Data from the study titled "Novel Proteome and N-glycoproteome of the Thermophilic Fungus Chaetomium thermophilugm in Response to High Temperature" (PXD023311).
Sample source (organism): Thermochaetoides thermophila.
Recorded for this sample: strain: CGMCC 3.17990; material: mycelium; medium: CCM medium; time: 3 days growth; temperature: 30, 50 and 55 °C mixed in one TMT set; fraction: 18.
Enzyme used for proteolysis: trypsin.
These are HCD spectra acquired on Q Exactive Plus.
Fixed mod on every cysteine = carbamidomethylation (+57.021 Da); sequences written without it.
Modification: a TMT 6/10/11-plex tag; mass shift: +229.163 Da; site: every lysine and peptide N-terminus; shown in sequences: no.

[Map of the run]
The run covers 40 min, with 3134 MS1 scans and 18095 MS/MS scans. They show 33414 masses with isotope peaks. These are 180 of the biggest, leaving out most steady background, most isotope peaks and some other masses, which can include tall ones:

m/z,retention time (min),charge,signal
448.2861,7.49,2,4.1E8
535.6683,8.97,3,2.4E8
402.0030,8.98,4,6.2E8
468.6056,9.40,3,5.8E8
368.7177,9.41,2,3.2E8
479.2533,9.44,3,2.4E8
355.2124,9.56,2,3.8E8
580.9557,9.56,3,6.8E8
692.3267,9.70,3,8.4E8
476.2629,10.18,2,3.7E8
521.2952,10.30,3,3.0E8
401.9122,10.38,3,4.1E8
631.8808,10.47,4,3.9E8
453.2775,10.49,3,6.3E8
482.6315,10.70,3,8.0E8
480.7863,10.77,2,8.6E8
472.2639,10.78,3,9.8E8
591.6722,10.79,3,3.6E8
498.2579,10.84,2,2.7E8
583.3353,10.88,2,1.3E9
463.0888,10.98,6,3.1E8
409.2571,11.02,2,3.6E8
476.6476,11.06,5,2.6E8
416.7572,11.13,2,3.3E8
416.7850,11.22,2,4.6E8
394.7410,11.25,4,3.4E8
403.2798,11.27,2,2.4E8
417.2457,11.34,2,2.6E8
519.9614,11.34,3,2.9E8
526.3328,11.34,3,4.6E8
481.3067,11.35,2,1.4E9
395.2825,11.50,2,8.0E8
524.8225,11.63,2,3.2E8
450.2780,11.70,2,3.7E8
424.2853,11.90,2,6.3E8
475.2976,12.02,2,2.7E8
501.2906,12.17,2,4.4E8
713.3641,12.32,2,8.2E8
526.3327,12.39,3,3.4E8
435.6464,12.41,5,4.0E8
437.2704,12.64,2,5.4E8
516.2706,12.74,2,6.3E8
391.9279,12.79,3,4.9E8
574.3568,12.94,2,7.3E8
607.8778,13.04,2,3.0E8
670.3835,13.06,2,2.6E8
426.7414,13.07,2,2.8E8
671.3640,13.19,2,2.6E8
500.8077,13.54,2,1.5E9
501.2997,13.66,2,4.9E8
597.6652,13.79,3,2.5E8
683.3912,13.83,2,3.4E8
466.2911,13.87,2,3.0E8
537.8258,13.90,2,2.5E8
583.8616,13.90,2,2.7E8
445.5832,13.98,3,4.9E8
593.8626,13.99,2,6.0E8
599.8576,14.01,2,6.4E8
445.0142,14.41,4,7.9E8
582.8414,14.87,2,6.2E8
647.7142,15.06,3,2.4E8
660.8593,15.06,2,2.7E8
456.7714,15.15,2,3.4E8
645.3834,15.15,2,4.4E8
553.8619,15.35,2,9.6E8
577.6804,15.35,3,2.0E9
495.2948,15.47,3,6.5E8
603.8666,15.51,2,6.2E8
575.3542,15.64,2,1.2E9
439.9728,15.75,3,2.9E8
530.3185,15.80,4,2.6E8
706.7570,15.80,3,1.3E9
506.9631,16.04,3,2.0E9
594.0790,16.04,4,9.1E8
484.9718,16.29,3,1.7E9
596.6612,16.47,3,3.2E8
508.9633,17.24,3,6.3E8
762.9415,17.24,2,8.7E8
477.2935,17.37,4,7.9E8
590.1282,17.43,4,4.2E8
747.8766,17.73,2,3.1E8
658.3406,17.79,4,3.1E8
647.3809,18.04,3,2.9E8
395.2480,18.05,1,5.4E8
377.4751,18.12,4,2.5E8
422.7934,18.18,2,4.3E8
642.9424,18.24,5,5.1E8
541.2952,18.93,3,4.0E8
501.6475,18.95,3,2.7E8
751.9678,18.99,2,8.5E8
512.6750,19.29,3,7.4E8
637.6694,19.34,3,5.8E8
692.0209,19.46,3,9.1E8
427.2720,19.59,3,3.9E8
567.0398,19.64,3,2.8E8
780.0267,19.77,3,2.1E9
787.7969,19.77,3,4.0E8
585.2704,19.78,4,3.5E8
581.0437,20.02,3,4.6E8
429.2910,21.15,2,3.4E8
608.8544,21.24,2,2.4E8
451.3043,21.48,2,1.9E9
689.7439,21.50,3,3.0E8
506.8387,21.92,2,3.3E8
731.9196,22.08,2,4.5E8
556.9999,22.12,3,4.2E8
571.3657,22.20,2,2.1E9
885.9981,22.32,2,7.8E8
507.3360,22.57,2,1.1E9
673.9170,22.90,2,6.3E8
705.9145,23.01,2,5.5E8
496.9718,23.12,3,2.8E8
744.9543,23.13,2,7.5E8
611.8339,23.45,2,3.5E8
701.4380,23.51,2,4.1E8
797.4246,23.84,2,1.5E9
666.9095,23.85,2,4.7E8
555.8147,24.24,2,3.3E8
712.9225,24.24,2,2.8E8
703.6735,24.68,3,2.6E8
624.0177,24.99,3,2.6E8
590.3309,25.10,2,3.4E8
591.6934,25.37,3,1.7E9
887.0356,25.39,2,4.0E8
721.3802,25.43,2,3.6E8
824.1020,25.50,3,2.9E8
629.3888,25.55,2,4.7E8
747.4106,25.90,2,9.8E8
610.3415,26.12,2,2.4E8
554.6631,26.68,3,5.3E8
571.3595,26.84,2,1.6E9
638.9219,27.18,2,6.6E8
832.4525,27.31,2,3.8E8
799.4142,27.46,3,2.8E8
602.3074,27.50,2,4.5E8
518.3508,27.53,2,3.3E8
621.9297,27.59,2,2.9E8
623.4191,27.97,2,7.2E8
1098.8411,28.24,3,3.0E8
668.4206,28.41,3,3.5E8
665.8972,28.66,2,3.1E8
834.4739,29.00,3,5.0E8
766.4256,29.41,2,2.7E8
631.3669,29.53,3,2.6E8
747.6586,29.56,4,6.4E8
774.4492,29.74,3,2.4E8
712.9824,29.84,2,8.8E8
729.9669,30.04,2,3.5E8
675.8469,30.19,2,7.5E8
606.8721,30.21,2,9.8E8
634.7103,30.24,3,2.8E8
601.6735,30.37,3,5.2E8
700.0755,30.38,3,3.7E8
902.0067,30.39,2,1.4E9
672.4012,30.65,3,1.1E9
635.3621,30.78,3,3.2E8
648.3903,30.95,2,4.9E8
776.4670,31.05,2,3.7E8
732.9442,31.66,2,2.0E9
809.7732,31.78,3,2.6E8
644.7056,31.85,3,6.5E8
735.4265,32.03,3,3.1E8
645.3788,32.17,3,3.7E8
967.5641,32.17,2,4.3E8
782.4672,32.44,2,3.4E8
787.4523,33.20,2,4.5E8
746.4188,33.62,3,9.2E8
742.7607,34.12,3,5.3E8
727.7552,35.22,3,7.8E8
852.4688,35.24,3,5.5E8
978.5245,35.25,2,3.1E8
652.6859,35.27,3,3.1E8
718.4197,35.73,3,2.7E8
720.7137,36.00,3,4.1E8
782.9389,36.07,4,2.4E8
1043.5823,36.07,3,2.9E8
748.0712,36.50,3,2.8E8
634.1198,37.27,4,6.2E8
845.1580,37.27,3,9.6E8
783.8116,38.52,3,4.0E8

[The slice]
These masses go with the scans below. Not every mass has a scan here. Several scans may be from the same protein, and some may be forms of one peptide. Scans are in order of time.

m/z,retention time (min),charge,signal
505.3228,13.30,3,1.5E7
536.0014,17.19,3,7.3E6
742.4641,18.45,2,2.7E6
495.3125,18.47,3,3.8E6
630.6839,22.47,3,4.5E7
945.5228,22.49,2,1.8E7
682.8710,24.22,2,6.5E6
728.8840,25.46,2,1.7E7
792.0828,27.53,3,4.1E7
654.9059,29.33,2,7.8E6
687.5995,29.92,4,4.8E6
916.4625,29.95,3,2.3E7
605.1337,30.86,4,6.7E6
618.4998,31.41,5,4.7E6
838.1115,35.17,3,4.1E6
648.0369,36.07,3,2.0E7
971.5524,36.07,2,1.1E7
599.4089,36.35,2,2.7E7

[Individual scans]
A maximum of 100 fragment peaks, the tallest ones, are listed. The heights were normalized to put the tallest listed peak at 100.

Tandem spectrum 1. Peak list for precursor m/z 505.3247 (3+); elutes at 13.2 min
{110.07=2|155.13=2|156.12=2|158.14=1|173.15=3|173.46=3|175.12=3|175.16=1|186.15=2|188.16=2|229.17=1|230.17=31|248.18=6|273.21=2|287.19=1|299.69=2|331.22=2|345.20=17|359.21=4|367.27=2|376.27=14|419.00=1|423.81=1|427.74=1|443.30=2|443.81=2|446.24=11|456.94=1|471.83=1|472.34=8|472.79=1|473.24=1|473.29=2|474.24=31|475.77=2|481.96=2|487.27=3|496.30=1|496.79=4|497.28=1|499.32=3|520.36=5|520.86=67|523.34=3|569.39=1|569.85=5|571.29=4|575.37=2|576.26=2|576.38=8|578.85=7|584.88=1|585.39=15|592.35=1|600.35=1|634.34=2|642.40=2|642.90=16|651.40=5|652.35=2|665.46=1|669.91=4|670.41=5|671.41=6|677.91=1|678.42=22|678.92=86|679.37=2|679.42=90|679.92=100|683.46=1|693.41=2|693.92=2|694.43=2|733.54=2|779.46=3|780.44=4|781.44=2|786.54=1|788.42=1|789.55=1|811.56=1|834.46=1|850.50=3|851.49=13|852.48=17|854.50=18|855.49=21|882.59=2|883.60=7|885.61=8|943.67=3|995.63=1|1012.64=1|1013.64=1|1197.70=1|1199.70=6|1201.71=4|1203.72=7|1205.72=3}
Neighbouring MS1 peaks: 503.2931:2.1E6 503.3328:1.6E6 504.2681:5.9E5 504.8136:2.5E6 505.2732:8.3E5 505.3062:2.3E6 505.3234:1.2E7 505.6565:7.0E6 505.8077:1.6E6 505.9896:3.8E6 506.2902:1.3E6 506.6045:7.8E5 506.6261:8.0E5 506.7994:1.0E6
Peak labels:
* 520.86 = y5++
* 474.24 = b2
* 230.17 = whole tag
* 345.20 = b1
* 585.39 = y6++
* 376.27 = y1
* 446.24 = a2
* 472.34 = y4++
* 576.38 = y6-H2O++
* 569.85 = b6++
* 571.29 = b3
* 943.67 = y4
* 499.32 = prec-H2O+++
* 733.54 = y2
* 367.27 = y2++
* 423.81 = y3++
* 665.46 = internal PPLK
Sequences that fit: {"DEPPLKK": "almost certain"}
Source protein: Ubiquitin carboxyl-terminal hydrolase (CTHT_0047410, G0S9W4, Chaetomium thermophilum)

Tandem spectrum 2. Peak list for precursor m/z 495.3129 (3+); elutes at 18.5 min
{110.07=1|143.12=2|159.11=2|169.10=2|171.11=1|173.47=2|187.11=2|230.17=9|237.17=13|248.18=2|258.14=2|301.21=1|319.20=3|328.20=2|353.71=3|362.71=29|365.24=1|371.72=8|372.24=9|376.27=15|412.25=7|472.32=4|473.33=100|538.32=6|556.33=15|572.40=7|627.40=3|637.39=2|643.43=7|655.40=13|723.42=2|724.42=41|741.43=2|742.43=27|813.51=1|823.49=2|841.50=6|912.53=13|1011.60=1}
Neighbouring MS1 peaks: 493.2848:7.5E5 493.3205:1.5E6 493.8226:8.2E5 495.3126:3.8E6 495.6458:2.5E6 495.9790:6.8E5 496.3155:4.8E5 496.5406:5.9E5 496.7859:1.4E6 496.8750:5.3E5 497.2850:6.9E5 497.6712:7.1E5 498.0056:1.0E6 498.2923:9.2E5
Peak labels:
* 473.33 = y2
* 724.42 = b6-H2O
* 742.43 = b6
* 376.27 = y1
* 556.33 = b4
* 912.53 = b8
* 237.17 = y2++
* 655.40 = b5
* 372.24 = b2
* 230.17 = whole tag
* 572.40 = y3
* 643.43 = y4
* 538.32 = b4-H2O
* 841.50 = b7
* 627.40 = a5
* 187.11 = internal SV
* 169.10 = internal AP
* 258.14 = internal SVA
* 159.11 = internal SV-CO
* 637.39 = b5-H2O
* 823.49 = b7-H2O
* 143.12 = internal VA-CO
* 301.21 = b1
* 1011.60 = b9
* 813.51 = a7
* 171.11 = internal VA
Sequences that fit: {"AAPSVSVAVPK": "almost certain"}
Source protein: Glycosyltransferase family 32 protein (CTHT_0036390, G0S7C8, Chaetomium thermophilum)

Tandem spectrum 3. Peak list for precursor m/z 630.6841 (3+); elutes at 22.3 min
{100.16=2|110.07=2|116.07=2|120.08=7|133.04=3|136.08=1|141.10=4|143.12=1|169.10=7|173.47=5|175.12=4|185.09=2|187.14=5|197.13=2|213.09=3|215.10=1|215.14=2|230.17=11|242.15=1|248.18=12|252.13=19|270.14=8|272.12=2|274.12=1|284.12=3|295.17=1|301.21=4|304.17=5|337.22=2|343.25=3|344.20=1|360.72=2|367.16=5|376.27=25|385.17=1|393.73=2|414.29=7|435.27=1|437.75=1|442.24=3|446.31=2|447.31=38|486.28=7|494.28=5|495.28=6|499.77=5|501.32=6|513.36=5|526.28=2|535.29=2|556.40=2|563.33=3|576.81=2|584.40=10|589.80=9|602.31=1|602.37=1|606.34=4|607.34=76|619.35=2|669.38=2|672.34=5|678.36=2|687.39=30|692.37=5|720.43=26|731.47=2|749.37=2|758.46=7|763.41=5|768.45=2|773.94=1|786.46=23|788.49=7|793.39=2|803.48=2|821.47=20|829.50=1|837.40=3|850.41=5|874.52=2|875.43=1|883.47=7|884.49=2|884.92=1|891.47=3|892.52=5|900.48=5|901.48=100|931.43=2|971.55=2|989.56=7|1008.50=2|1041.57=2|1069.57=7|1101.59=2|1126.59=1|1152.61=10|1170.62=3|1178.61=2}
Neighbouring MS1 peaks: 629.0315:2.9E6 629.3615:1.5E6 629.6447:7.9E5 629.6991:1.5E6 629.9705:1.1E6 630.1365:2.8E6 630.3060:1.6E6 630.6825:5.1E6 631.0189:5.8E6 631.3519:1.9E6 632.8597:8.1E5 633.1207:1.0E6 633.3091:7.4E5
Peak labels:
* 901.48 = b7
* 607.34 = y3
* 447.31 = y2
* 687.39 = b5
* 720.43 = y4
* 376.27 = y1
* 786.46 = b6
* 821.47 = y5
* 252.13 = internal PAT-H2O
* 230.17 = whole tag
* 1152.61 = b10-H2O
* 270.14 = internal PAT
* 169.10 = internal PA
* 758.46 = a6
* 1069.57 = b9
* 883.47 = b7-H2O
* 414.29 = b2
* 486.28 = y7-H2O++
* 989.56 = y7
* 501.32 = b3
* 495.28 = y7++
* 187.14 = internal TL-CO
* 304.17 = y3++
* 892.52 = y6
* 141.10 = internal PA-CO
* 301.21 = b1
* 133.04 = imm C(cam)
* 284.12 = internal DPA
* 213.09 = internal DP
* 1170.62 = b10
* 971.55 = y7-H2O
* 272.12 = internal GVD
* 1041.57 = a9
* 185.09 = internal DP-CO
* 215.14 = internal TL
* 197.13 = internal TL-H2O
* 360.72 = y4++
* 669.38 = b5-H2O
* 768.45 = b6-H2O
* 437.75 = y6-H2O++
* 215.10 = internal VD
* 274.12 = internal LC
* 385.17 = internal DPAT
Sequences that fit: {"ALSEGVDPATLCAK": "almost certain"}
Source protein: methionine--tRNA ligase (CTHT_0026690, G0S6M0, Chaetomium thermophilum)

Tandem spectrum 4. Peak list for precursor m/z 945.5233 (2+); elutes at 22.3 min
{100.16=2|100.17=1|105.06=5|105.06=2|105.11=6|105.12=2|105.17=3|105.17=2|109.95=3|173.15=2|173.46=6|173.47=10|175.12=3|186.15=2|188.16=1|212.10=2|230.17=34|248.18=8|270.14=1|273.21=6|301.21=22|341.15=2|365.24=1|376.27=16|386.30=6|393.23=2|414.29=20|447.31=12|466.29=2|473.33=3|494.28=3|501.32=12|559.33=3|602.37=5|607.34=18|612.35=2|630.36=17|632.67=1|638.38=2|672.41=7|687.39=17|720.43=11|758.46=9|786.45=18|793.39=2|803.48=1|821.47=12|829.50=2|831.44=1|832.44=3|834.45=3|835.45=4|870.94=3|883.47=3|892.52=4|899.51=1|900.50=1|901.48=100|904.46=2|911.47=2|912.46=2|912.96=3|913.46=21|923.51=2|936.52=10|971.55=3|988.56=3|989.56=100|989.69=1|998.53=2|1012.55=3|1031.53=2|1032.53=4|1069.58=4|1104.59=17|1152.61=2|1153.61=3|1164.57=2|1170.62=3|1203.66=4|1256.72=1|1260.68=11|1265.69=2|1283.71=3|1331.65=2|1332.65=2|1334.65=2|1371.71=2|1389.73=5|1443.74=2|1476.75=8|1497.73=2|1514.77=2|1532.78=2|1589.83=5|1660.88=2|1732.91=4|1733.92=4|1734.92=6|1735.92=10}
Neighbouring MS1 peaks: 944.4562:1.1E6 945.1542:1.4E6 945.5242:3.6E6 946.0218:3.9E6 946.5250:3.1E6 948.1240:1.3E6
Same neutral mass as scan 3, at another charge and at about the same time. Shared peaks include that scan's b10, y1, y2, y3, y4, y5, y6 and y7.
Peak labels:
* 989.56 = y7
* 901.48 = b7
* 230.17 = whole tag
* 301.21 = b1
* 414.29 = b2
* 786.45 = b6
* 607.34 = y3
* 687.39 = b5
* 1104.59 = y8
* 630.36 = b4
* 376.27 = y1
* 821.47 = y5
* 447.31 = y2
* 501.32 = b3
* 1260.68 = y10
* 720.43 = y4
* 936.52 = prec-H2O++
* 758.46 = a6
* 1476.75 = y12
* 273.21 = a1
* 386.30 = a2
* 1389.73 = y11
* 602.37 = a4
* 1589.83 = y13
* 892.52 = y6
* 1069.58 = b9
* 1203.66 = y9
* 1170.62 = b10
* 883.47 = b7-H2O
* 1283.71 = b11
* 971.55 = y7-H2O
* 473.33 = a3
* 1153.61 = b10-H2O iso1
* 1152.61 = b10-H2O
* 1443.74 = b12
* 612.35 = b4-H2O
* 1265.69 = b11-H2O
* 1514.77 = b13
* 1371.71 = y11-H2O
* 998.53 = b8
* 270.14 = internal PAT
Sequences that fit: {"ALSEGVDPATLCAK": "almost certain"}
Source protein: methionine--tRNA ligase (CTHT_0026690, G0S6M0, Chaetomium thermophilum)

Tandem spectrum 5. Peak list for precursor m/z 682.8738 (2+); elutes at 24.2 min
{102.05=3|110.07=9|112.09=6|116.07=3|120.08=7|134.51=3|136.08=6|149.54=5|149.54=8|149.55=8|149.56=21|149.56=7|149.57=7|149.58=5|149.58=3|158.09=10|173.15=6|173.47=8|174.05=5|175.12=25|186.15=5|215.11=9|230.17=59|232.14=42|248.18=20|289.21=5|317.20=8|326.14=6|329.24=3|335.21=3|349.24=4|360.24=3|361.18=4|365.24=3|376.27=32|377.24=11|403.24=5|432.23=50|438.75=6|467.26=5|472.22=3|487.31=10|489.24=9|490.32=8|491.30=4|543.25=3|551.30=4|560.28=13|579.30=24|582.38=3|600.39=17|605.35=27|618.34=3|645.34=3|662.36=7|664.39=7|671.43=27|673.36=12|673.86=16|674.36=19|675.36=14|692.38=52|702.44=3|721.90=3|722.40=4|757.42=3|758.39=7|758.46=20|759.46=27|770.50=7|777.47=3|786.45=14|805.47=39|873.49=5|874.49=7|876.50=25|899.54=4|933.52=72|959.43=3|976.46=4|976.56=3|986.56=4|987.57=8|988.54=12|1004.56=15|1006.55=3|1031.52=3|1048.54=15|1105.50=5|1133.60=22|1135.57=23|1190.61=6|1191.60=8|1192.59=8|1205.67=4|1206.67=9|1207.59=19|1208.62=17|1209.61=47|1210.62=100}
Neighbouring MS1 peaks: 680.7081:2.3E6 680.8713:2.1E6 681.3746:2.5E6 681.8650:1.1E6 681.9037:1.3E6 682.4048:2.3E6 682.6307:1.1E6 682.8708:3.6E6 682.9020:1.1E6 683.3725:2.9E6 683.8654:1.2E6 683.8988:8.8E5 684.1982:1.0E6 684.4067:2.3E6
Peak labels:
* 933.52 = b7
* 230.17 = whole tag
* 692.38 = b4
* 432.23 = b2
* 232.14 = y2
* 805.47 = b5
* 876.50 = b6
* 175.12 = y1
* 579.30 = b3
* 1133.60 = b9
* 674.36 = prec-H2O++ iso1
* 673.86 = prec-H2O++
* 1004.56 = b8
* 1048.54 = y10
* 786.45 = y8
* 560.28 = y6
* 673.36 = y7
* 158.09 = y1-NH3
* 489.24 = y5
* 215.11 = y2-NH3
* 317.20 = b1
* 120.08 = imm F
* 664.39 = a4
* 1190.61 = b10
* 112.09 = imm R-NH3
* 467.26 = y9++
* 289.21 = a1
* 551.30 = a3
* 361.18 = y3
* 1031.52 = y10-NH3
* 102.05 = imm E
* 976.56 = a8
* 777.47 = a5
* 472.22 = y5-NH3
* 543.25 = y6-NH3
Sequences that fit: {"SDFLLAGAEGR": "almost certain"}
Source protein: Thiaminase-2/PQQC domain-containing protein (CTHT_0035710, G0S707, Chaetomium thermophilum)

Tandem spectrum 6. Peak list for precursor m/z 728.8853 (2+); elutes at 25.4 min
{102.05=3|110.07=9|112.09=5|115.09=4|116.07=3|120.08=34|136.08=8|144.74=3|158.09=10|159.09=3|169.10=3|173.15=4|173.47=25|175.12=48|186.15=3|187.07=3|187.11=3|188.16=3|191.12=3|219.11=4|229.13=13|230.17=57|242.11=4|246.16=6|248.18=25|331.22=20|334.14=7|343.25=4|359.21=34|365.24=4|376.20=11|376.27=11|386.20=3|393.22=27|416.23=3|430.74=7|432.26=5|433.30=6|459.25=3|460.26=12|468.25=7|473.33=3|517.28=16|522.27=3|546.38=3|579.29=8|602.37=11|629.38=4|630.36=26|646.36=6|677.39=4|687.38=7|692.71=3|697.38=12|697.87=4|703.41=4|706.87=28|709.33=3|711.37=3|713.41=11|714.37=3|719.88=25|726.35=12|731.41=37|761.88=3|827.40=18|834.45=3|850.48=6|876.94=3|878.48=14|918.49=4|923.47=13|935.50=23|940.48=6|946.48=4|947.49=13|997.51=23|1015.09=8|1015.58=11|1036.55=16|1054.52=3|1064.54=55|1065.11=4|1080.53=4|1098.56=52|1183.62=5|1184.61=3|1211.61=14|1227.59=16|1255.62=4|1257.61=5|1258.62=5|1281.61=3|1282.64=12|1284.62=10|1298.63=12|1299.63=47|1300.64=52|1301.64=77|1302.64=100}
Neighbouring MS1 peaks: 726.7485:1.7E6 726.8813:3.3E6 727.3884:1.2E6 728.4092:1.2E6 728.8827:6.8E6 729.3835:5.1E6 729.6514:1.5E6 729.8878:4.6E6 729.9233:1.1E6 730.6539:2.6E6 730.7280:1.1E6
Peak labels:
* 230.17 = whole tag
* 1064.54 = b8
* 1098.56 = y10
* 175.12 = y1
* 731.41 = b5
* 120.08 = imm F
* 359.21 = b1
* 393.22 = y3
* 630.36 = b4
* 719.88 = prec-H2O++
* 935.50 = b7
* 997.51 = y9
* 331.22 = a1
* 827.40 = y7
* 1036.55 = a8
* 517.28 = b3
* 1211.61 = b9
* 878.48 = b6
* 923.47 = y8-NH3
* 229.13 = y2-NH3
* 1282.64 = b10
* 460.26 = b2
* 726.35 = y6
* 376.20 = y3-NH3
* 602.37 = a4
* 713.41 = b5-H2O
* 158.09 = y1-NH3
* 579.29 = y5
* 334.14 = internal FGE
* 940.48 = y8
* 850.48 = a6
* 246.16 = y2
* 1183.62 = a9
* 432.26 = a2
* 112.09 = imm R-NH3
* 219.11 = internal FA
* 703.41 = a5
* 522.27 = y4
* 709.33 = y6-NH3
* 187.07 = internal GE
* 191.12 = internal FA-CO
* 102.05 = imm E
Sequences that fit: {"ETGLTFGEFAR": "almost certain"}
Source protein: Clavaminate synthase-like protein (CTHT_0054980, G0SBW0, Chaetomium thermophilum)

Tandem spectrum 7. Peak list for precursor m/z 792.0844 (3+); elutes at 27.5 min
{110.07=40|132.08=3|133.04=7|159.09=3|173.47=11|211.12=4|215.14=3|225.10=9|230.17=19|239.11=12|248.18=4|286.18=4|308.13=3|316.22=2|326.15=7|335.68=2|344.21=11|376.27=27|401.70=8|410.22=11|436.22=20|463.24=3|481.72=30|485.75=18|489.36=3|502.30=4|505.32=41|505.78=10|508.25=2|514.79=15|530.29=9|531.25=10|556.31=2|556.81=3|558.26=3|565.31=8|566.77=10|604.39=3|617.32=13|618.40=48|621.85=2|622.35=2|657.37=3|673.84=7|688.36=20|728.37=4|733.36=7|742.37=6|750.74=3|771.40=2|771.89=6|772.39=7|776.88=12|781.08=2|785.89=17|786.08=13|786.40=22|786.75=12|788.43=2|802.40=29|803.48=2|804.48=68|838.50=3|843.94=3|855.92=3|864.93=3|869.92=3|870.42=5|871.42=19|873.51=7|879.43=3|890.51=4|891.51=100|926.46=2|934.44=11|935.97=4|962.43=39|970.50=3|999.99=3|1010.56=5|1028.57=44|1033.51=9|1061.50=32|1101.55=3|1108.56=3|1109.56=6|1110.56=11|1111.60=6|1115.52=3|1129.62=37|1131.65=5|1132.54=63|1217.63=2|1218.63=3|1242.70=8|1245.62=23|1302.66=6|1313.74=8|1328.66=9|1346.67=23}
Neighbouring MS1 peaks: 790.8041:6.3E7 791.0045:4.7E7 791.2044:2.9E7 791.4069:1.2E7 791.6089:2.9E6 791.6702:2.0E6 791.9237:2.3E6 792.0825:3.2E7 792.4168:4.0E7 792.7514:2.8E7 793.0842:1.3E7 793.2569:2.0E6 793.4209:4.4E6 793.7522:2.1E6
Peak labels:
* 891.51 = y5
* 804.48 = y4
* 1132.54 = b8
* 618.40 = y3
* 1028.57 = y6
* 505.32 = y2
* 110.07 = imm H
* 962.43 = b6
* 1129.62 = y7
* 1061.50 = b7
* 802.40 = b5
* 376.27 = y1
* 1346.67 = b10
* 1245.62 = b9
* 786.40 = prec-NH3+++
* 688.36 = b4
* 230.17 = whole tag
* 785.89 = b12++
* 514.79 = y6++
* 617.32 = b3
* 786.08 = prec-H2O+++
* 239.11 = internal TH
* 776.88 = b12-H2O++
* 344.21 = b1
* 934.44 = a6
* 505.78 = y6-H2O++
* 530.29 = b2
* 1328.66 = b10-H2O
* 225.10 = internal HS
* 1033.51 = a7
* 1242.70 = y8
* 1313.74 = y9
* 565.31 = y7++
* 133.04 = imm C(cam)
* 326.15 = internal THS
* 873.51 = y5-H2O
* 733.36 = b11-H2O++
* 1111.60 = y7-H2O
* 742.37 = b11++
* 1010.56 = y6-H2O
* 870.42 = b13-H2O++ iso1
* 286.18 = internal AIT
* 211.12 = internal TH-CO
* 502.30 = a2
* 1115.52 = b8-NH3
* 308.13 = internal THS-H2O
* 215.14 = internal IT
* 556.81 = y7-H2O++ iso1
* 843.94 = y12++
* 657.37 = y9++
* 869.92 = b13-H2O++
* 1218.63 = a9 iso1
* 999.99 = b15++
* 159.09 = imm W
* 926.46 = b14-H2O++
* 622.35 = y8++ iso1
* 621.85 = y8++
* 316.22 = a1
* 1217.63 = a9
* 556.31 = y7-H2O++
Sequences that fit: {"NWSANCVAITHSWLEK": "almost certain"}
Source protein: methionine--tRNA ligase (CTHT_0026690, G0S6M0, Chaetomium thermophilum)

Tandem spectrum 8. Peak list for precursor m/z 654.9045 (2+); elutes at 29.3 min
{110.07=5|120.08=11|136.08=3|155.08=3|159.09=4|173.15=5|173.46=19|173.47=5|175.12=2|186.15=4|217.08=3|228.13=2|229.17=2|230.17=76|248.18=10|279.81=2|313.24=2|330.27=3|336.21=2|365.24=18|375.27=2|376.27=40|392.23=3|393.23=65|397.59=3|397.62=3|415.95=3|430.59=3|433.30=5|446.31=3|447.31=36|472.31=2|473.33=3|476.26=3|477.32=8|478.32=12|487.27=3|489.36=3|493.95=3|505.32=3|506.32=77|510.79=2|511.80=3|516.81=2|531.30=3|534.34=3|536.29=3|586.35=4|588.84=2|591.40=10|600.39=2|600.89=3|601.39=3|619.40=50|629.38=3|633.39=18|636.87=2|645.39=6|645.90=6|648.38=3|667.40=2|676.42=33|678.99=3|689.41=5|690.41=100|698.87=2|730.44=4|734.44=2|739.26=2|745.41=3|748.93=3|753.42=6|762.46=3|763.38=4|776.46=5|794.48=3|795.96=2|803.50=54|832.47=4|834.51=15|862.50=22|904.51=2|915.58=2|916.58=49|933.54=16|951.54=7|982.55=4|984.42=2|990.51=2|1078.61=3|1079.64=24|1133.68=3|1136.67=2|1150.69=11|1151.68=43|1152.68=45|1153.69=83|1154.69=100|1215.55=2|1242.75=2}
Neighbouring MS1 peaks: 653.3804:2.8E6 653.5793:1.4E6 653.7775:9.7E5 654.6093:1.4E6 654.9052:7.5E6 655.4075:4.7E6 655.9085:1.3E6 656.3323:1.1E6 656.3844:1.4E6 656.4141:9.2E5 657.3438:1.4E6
Peak labels:
* 690.41 = y4
* 506.32 = b2
* 230.17 = whole tag
* 393.23 = b1
* 803.50 = y5
* 619.40 = b3
* 916.58 = y6
* 376.27 = y1
* 447.31 = y2
* 676.42 = b4
* 862.50 = b5
* 365.24 = a1
* 633.39 = y3
* 933.54 = b6
* 834.51 = a5
* 478.32 = a2
* 591.40 = a3
* 645.90 = prec-H2O++
* 159.09 = imm W
* 601.39 = b3-H2O
* 136.08 = imm Y
Sequences that fit: {"YLIGWAK": "almost certain"}
Source protein: Clavaminate synthase-like protein (CTHT_0054980, G0SBW0, Chaetomium thermophilum)

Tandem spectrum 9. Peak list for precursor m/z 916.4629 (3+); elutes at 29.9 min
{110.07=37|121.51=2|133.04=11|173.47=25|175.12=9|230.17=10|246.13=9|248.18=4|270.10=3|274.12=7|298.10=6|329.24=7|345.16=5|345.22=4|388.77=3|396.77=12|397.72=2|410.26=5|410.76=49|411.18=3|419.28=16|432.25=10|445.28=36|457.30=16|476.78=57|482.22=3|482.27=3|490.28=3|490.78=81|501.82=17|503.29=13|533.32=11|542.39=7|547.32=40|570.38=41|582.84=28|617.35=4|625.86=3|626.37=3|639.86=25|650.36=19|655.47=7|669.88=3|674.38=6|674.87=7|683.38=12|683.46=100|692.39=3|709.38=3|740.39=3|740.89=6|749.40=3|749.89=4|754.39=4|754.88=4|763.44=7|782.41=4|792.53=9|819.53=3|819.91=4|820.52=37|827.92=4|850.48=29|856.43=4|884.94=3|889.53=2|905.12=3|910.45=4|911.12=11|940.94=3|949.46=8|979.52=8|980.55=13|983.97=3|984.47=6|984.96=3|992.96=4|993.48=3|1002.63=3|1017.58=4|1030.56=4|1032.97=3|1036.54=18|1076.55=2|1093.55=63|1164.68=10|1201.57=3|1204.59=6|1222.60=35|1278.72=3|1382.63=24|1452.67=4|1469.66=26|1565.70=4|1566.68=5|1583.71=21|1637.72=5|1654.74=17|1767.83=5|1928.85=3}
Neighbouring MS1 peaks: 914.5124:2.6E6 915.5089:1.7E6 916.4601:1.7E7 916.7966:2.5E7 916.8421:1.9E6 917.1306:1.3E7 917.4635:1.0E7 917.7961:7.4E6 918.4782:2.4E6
Peak labels:
* 683.46 = b4
* 490.78 = b6++
* 1093.55 = y11
* 410.76 = b5++
* 570.38 = b3
* 547.32 = b7++
* 110.07 = imm H
* 820.52 = b5
* 1222.60 = y12
* 850.48 = y8
* 582.84 = b8++
* 1469.66 = y14
* 639.86 = b9++
* 1382.63 = y13
* 1583.71 = y15
* 650.36 = y6
* 1036.54 = y10
* 1654.74 = y16
* 457.30 = b2
* 980.55 = b6
* 503.29 = y5
* 683.38 = b10++
* 133.04 = imm C(cam)
* 432.25 = y4
* 230.17 = whole tag
* 1164.68 = b8
* 246.13 = internal CL-CO
* 175.12 = y1
* 792.53 = a5
* 979.52 = y9
* 949.46 = b15++
* 329.24 = b1
* 542.39 = a3
* 655.47 = a4
* 274.12 = internal CL
* 763.44 = y7
* 674.87 = b10-H2O++ iso1
* 674.38 = b10-H2O++
* 1204.59 = y12-H2O
* 298.10 = internal HC
* 1767.83 = y17
* 1566.68 = y15-NH3
* 345.16 = internal CLA
* 1637.72 = y16-NH3
* 754.88 = b11-NH3++
* 754.39 = b11-H2O++
* 345.22 = y3
* 1565.70 = y15-H2O
* 856.43 = b13++
* 827.92 = b12++
* 1032.97 = y19++
* 1278.72 = b9
* 940.94 = b15-NH3++
* 270.10 = internal HC-CO
* 482.22 = internal HCLA
* 411.18 = internal LHC
* 1201.57 = y22-NH3++
* 884.94 = b14++
* 983.97 = b16-H2O++
* 482.27 = b6-NH3++
Sequences that fit: {"VQLLHCLANSCEGGESLFASGIR": "almost certain"}
Source protein: Gamma-butyrobetaine hydroxylase-like protein (CTHT_0019990, G0S378, Chaetomium thermophilum)

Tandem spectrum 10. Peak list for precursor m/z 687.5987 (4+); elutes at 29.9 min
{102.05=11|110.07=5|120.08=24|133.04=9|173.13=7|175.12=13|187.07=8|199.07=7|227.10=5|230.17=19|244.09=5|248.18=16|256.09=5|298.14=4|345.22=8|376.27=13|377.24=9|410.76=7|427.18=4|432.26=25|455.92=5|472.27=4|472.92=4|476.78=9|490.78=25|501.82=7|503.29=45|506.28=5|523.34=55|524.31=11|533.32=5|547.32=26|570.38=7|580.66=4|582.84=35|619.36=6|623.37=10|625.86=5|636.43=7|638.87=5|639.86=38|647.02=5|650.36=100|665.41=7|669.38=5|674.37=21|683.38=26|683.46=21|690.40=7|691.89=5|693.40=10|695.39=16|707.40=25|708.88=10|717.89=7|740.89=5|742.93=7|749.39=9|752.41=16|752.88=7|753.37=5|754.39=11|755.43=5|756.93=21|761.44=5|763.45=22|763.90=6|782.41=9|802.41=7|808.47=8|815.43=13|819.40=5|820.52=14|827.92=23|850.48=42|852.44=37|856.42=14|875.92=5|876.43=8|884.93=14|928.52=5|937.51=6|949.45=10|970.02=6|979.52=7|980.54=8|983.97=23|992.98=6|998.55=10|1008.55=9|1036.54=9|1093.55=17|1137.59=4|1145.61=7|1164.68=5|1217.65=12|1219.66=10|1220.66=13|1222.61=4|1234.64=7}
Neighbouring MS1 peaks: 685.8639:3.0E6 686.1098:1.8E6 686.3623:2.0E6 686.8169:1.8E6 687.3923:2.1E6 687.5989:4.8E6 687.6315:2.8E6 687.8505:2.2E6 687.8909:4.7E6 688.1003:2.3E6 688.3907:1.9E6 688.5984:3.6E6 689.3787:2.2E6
The same neutral mass as scan 9, in a different charge state and at about the same time. The peaks in common include that scan's y3, y4, y5, y6, y8, y9, y10 and y12.
Peak labels:
* 650.36 = y6
* 503.29 = y5
* 850.48 = y8
* 639.86 = b9++
* 582.84 = b8++
* 683.38 = b10++
* 547.32 = b7++
* 432.26 = y4
* 490.78 = b6++
* 120.08 = imm F
* 827.92 = b12++
* 983.97 = b16-H2O++
* 683.46 = b4
* 674.37 = b10-H2O++
* 230.17 = whole tag
* 884.93 = b14++
* 856.42 = b13++
* 820.52 = b5
* 175.12 = y1
* 102.05 = imm E
* 754.39 = b11-H2O++
* 949.45 = b15++
* 1036.54 = y10
* 133.04 = imm C(cam)
* 187.07 = internal EG
* 345.22 = y3
* 876.43 = b14-NH3++
* 570.38 = b3
* 410.76 = b5++
* 979.52 = y9
* 992.98 = b16++
* 244.09 = internal EGG
* 110.07 = imm H
* 1164.68 = b8
* 819.40 = b12-NH3++
* 875.92 = b14-H2O++
* 1222.61 = y12
Sequences that fit: {"VQLLHCLANSCEGGESLFASGIR": "almost certain"}
Source protein: Gamma-butyrobetaine hydroxylase-like protein (CTHT_0019990, G0S378, Chaetomium thermophilum)

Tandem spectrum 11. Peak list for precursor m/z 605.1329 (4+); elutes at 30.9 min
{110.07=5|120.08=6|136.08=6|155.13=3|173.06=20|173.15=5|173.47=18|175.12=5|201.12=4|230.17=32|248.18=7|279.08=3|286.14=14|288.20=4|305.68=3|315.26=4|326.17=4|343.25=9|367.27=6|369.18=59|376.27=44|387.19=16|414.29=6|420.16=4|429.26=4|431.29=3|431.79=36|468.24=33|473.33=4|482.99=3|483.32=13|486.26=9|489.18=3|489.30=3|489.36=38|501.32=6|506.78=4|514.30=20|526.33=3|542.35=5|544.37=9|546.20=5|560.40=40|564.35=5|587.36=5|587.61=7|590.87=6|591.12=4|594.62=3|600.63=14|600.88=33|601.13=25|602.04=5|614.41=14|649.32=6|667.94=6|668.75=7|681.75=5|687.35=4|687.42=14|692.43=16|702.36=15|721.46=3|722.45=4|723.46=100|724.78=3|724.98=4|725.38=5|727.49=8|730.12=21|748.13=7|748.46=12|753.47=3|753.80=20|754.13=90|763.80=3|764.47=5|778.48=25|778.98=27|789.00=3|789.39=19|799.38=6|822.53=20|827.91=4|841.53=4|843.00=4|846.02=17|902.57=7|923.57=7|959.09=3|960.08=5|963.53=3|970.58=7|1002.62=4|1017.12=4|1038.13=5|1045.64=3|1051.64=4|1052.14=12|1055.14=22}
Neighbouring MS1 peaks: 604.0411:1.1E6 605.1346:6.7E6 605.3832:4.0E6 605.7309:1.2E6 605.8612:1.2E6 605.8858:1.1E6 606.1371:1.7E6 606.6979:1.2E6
Peak labels:
* 376.27 = y1
* 431.79 = y3++
* 600.88 = prec-NH3++++
* 230.17 = whole tag
* 778.98 = b10++ iso1
* 778.48 = b10++
* 601.13 = prec-NH3++++ iso1
* 846.02 = y8++
* 692.43 = y12+++
* 614.41 = b4
* 600.63 = prec-H2O++++
* 483.32 = y6+++
* 343.25 = b1
* 727.49 = b5
* 902.57 = y9++
* 970.58 = b7
* 668.75 = y11+++
* 501.32 = b3
* 667.94 = y5++
* 414.29 = b2
* 367.27 = y2++
* 564.35 = y8+++
* 1038.13 = y12++
* 602.04 = y9+++
* 1002.62 = y11++
* 843.00 = b11++
* 315.26 = a1
* 841.53 = b6
* 473.33 = a3
* 789.00 = y7++
* 526.33 = y7+++
* 489.30 = y4++
Sequences that fit: {"LASLLNELKDEKK": "almost certain"}
Source protein: Nucleolar protein 58 (CTHT_0006520, G0RYF6, Chaetomium thermophilum)

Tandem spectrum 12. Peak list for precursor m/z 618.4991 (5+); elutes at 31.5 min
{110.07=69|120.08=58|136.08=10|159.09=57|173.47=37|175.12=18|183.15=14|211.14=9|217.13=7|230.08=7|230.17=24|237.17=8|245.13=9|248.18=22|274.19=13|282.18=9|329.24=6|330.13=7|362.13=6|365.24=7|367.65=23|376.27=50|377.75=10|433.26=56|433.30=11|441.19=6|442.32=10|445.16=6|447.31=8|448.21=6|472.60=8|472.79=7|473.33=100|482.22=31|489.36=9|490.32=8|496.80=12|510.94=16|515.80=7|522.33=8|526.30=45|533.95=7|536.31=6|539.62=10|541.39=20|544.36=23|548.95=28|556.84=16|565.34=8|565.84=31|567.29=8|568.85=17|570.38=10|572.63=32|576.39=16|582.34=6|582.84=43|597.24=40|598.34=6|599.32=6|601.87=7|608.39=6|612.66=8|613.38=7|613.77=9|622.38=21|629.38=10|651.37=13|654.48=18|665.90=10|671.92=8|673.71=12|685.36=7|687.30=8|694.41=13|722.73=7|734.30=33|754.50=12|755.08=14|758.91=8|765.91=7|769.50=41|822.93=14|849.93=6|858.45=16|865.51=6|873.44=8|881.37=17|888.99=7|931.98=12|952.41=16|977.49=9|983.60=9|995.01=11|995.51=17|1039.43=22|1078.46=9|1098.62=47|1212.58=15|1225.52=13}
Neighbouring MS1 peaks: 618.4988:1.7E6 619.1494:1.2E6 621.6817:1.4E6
Peak labels:
* 110.07 = imm H
* 120.08 = imm F
* 159.09 = imm W
* 433.26 = b3++
* 526.30 = b4++
* 582.84 = b5++
* 597.24 = y4
* 734.30 = y5
* 572.63 = b10+++
* 482.22 = y3
* 548.95 = b9+++
* 230.17 = whole tag
* 367.65 = y5++
* 1039.43 = y8
* 175.12 = y1
* 881.37 = y6
* 510.94 = b8+++
* 858.45 = b10++
* 952.41 = y7
* 822.93 = b9++
* 1225.52 = y9
* 651.37 = b6++
* 931.98 = b11++
* 136.08 = imm Y
* 472.60 = b7+++
* 765.91 = b8++
* 230.08 = internal ND
* 365.24 = a1
* 441.19 = y6++
* 865.51 = b3
* 849.93 = b10-NH3++
Sequences that fit: {"YKDWIHNDNAFWSAFHDFCR with an M+1 precursor": "almost certain"}
Source protein: Gamma-butyrobetaine hydroxylase-like protein (CTHT_0019990, G0S378, Chaetomium thermophilum)

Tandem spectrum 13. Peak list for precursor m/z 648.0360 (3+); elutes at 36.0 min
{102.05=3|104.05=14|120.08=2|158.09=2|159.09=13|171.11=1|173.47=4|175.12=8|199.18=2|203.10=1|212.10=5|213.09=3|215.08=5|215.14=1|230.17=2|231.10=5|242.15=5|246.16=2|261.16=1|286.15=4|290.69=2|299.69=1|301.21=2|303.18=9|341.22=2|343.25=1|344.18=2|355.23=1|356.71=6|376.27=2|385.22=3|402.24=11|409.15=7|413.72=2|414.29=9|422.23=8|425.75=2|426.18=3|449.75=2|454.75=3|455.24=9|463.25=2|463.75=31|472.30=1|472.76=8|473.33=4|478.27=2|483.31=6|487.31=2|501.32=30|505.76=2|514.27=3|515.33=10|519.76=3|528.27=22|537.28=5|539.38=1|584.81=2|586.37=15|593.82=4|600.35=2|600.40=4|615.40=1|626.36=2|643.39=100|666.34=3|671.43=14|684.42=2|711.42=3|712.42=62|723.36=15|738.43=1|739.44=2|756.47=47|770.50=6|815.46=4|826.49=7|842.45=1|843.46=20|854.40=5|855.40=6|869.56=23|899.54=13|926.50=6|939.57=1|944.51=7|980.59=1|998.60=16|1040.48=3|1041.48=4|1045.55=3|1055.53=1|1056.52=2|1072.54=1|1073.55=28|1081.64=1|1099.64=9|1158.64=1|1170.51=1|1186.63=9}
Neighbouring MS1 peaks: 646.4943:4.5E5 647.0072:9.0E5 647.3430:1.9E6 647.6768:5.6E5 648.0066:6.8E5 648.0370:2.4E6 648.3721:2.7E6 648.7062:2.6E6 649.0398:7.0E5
Peak labels:
* 643.39 = y7
* 712.42 = b5
* 756.47 = y8
* 501.32 = b3
* 1073.55 = b8
* 869.56 = y9
* 843.46 = b6
* 998.60 = y10
* 586.37 = y6
* 104.05 = imm M
* 402.24 = y4
* 515.33 = y5
* 303.18 = y3
* 1099.64 = y11
* 1186.63 = b9
* 414.29 = b2
* 175.12 = y1
* 944.51 = b7
* 926.50 = b7-H2O
* 483.31 = b3-H2O
* 231.10 = internal TE
* 242.15 = internal IGA
* 212.10 = internal PN
* 815.46 = a6
* 473.33 = a3
* 286.15 = y3-NH3
* 102.05 = imm E
* 1045.55 = a8
* 385.22 = y4-NH3
* 213.09 = internal TE-H2O
* 246.16 = y2
* 341.22 = internal GALV
* 301.21 = b1
* 158.09 = y1-NH3
* 344.18 = internal TEL
* 1056.52 = b8-NH3
* 684.42 = a5
* 230.17 = whole tag
* 626.36 = y7-NH3
* 171.11 = internal IG
* 1055.53 = b8-H2O
* 980.59 = y10-H2O
* 355.23 = internal LIGA
* 1081.64 = y11-H2O
* 203.10 = internal TE-CO
* 1158.64 = a9
Sequences that fit: {"AISPNMTELIGALVGAR": "almost certain"}
Source protein: Nucleolar protein 58 (CTHT_0006520, G0RYF6, Chaetomium thermophilum)

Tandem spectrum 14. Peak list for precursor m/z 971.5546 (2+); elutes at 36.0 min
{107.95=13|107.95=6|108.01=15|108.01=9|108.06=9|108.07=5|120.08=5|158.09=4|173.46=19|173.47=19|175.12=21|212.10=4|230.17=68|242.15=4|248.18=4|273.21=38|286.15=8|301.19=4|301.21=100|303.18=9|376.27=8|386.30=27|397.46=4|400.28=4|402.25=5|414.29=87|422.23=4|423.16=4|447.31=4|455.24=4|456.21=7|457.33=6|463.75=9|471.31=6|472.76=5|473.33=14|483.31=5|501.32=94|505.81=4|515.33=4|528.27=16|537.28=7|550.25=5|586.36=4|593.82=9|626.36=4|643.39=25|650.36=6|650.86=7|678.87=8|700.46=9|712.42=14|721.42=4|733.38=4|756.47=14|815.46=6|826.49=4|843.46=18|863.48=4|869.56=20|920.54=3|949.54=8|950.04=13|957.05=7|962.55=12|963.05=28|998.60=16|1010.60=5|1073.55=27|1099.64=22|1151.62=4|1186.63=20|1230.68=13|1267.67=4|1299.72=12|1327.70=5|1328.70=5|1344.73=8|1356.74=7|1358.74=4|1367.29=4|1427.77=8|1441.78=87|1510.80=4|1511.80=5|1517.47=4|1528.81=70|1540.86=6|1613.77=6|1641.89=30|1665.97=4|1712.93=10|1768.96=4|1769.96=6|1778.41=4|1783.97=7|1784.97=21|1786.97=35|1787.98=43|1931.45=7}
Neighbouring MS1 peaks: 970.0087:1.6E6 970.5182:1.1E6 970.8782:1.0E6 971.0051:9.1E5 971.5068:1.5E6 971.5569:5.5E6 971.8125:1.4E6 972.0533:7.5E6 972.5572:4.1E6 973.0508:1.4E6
Same neutral mass as scan 13, in a different charge state and at about the same time. Recurring here: scan 13's y4, y5, y6, y7, y8, y9, y10 and y11.
Peak labels:
* 301.21 = b1
* 501.32 = b3
* 414.29 = b2
* 1441.78 = y14
* 1528.81 = y15
* 230.17 = whole tag
* 273.21 = a1
* 1641.89 = y16
* 963.05 = prec-NH3++
* 386.30 = a2
* 1073.55 = b8
* 643.39 = y7
* 1099.64 = y11
* 175.12 = y1
* 1186.63 = b9
* 869.56 = y9
* 843.46 = b6
* 998.60 = y10
* 712.42 = b5
* 756.47 = y8
* 473.33 = a3
* 1230.68 = y12
* 1299.72 = b10
* 962.55 = prec-H2O++
* 303.18 = y3
* 1344.73 = y13
* 1427.77 = b12
* 286.15 = y3-NH3
* 1356.74 = b11
* 1540.86 = b13
* 815.46 = a6
* 402.25 = y4
* 1328.70 = y13-NH3 iso1
* 1511.80 = y15-NH3
* 483.31 = b3-H2O
* 1327.70 = y13-NH3
* 586.36 = y6
* 212.10 = internal PN
* 242.15 = internal IGA
* 1510.80 = y15-H2O
* 515.33 = y5
* 158.09 = y1-NH3
* 626.36 = y7-NH3
Sequences that fit: {"AISPNMTELIGALVGAR": "almost certain"}
Source protein: Nucleolar protein 58 (CTHT_0006520, G0RYF6, Chaetomium thermophilum)

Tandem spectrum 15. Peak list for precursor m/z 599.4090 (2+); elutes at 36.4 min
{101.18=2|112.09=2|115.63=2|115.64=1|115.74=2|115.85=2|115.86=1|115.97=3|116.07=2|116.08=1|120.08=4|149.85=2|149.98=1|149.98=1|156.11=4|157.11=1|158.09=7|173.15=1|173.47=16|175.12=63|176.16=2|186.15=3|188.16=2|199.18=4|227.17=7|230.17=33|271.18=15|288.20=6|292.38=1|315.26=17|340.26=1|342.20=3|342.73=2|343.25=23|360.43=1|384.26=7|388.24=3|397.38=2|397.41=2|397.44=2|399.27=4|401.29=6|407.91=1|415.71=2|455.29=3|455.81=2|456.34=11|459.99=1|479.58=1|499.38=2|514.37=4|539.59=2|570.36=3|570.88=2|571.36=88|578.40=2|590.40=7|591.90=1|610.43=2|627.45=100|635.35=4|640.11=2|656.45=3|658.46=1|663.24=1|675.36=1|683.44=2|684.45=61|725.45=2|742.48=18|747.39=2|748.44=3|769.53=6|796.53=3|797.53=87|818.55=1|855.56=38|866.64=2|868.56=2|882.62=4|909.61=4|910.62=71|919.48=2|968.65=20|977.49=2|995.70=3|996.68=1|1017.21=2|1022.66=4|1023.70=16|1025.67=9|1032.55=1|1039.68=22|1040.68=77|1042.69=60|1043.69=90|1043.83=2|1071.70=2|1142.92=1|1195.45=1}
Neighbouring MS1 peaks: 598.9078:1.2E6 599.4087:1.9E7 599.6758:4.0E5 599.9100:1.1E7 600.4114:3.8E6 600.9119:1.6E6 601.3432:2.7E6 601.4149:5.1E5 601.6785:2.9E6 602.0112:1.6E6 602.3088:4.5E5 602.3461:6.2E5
Peak labels:
* 627.45 = y5
* 571.36 = b3
* 797.53 = b5
* 910.62 = b6
* 175.12 = y1
* 684.45 = b4
* 855.56 = y7
* 230.17 = whole tag
* 343.25 = b1
* 742.48 = y6
* 315.26 = a1
* 1023.70 = b7
* 271.18 = y2-NH3
* 456.34 = b2
* 227.17 = internal LL
* 384.26 = y3-NH3
* 158.09 = y1-NH3
* 590.40 = prec-H2O++
* 288.20 = y2
* 401.29 = y3
* 769.53 = a5
* 514.37 = y4
* 882.62 = a6
* 199.18 = internal LL-CO
* 342.20 = internal LDL
* 455.29 = internal LDLL
* 995.70 = a7
* 656.45 = a4
* 112.09 = imm R-NH3
* 610.43 = y5-NH3
* 725.45 = y6-NH3
* 340.26 = internal LLL
* 157.11 = y1-H2O
Sequences that fit: {"LLDLLLIR": "almost certain"}
Source protein: Trafficking protein particle complex subunit (CTHT_0069300, G0SHA4, Chaetomium thermophilum)

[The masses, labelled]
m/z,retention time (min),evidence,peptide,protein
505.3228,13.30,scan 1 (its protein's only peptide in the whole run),DEPPLKK,Ubiquitin carboxyl-terminal hydrolase (G0S9W4) (rests on one peptide)
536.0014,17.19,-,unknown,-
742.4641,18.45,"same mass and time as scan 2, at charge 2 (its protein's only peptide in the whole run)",AAPSVSVAVPK,Glycosyltransferase family 32 protein (G0S7C8) (rests on one peptide)
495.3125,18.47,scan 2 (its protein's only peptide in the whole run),AAPSVSVAVPK,Glycosyltransferase family 32 protein (G0S7C8) (rests on one peptide)
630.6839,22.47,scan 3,ALSEGVDPATLCAK,methionine--tRNA ligase (G0S6M0)
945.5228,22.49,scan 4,ALSEGVDPATLCAK,methionine--tRNA ligase (G0S6M0)
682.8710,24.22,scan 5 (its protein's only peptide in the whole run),SDFLLAGAEGR,Thiaminase-2/PQQC domain-containing protein (G0S707) (rests on one peptide)
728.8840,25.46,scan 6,ETGLTFGEFAR,Clavaminate synthase-like protein (G0SBW0)
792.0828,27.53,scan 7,NWSANCVAITHSWLEK,methionine--tRNA ligase (G0S6M0)
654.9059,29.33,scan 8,YLIGWAK,Clavaminate synthase-like protein (G0SBW0)
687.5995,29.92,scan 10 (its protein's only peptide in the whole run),VQLLHCLANSCEGGESLFASGIR,Gamma-butyrobetaine hydroxylase-like protein (G0S378) (rests on one peptide)
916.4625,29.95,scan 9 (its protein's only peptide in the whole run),VQLLHCLANSCEGGESLFASGIR,Gamma-butyrobetaine hydroxylase-like protein (G0S378) (rests on one peptide)
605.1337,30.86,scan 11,LASLLNELKDEKK,Nucleolar protein 58 (G0RYF6)
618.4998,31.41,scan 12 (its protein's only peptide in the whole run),YKDWIHNDNAFWSAFHDFCR with an M+1 precursor,Gamma-butyrobetaine hydroxylase-like protein (G0S378) (rests on one peptide)
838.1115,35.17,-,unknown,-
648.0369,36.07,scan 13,AISPNMTELIGALVGAR,Nucleolar protein 58 (G0RYF6)
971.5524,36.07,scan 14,AISPNMTELIGALVGAR,Nucleolar protein 58 (G0RYF6)
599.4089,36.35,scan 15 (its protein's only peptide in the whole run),LLDLLLIR,Trafficking protein particle complex subunit (G0SHA4) (rests on one peptide)

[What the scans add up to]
- Scans 3, 4 and 7: 2 peptides of methionine--tRNA ligase (CTHT_0026690, G0S6M0, Chaetomium thermophilum). These scans cover residues 73-86 and 238-253 of its 676 residues.
- Scans 6 and 8: 2 peptides of Clavaminate synthase-like protein (CTHT_0054980, G0SBW0, Chaetomium thermophilum). These scans cover residues 78-84 and 364-374 of its 383 residues.
- Scans 9, 10 and 12: 2 peptides of Gamma-butyrobetaine hydroxylase-like protein (CTHT_0019990, G0S378, Chaetomium thermophilum). These scans cover residues 282-301 and 369-391 of its 617 residues.
- Scans 11, 13 and 14: 2 peptides of Nucleolar protein 58 (CTHT_0006520, G0RYF6, Chaetomium thermophilum). These scans cover residues 73-85 and 284-300 of its 582 residues.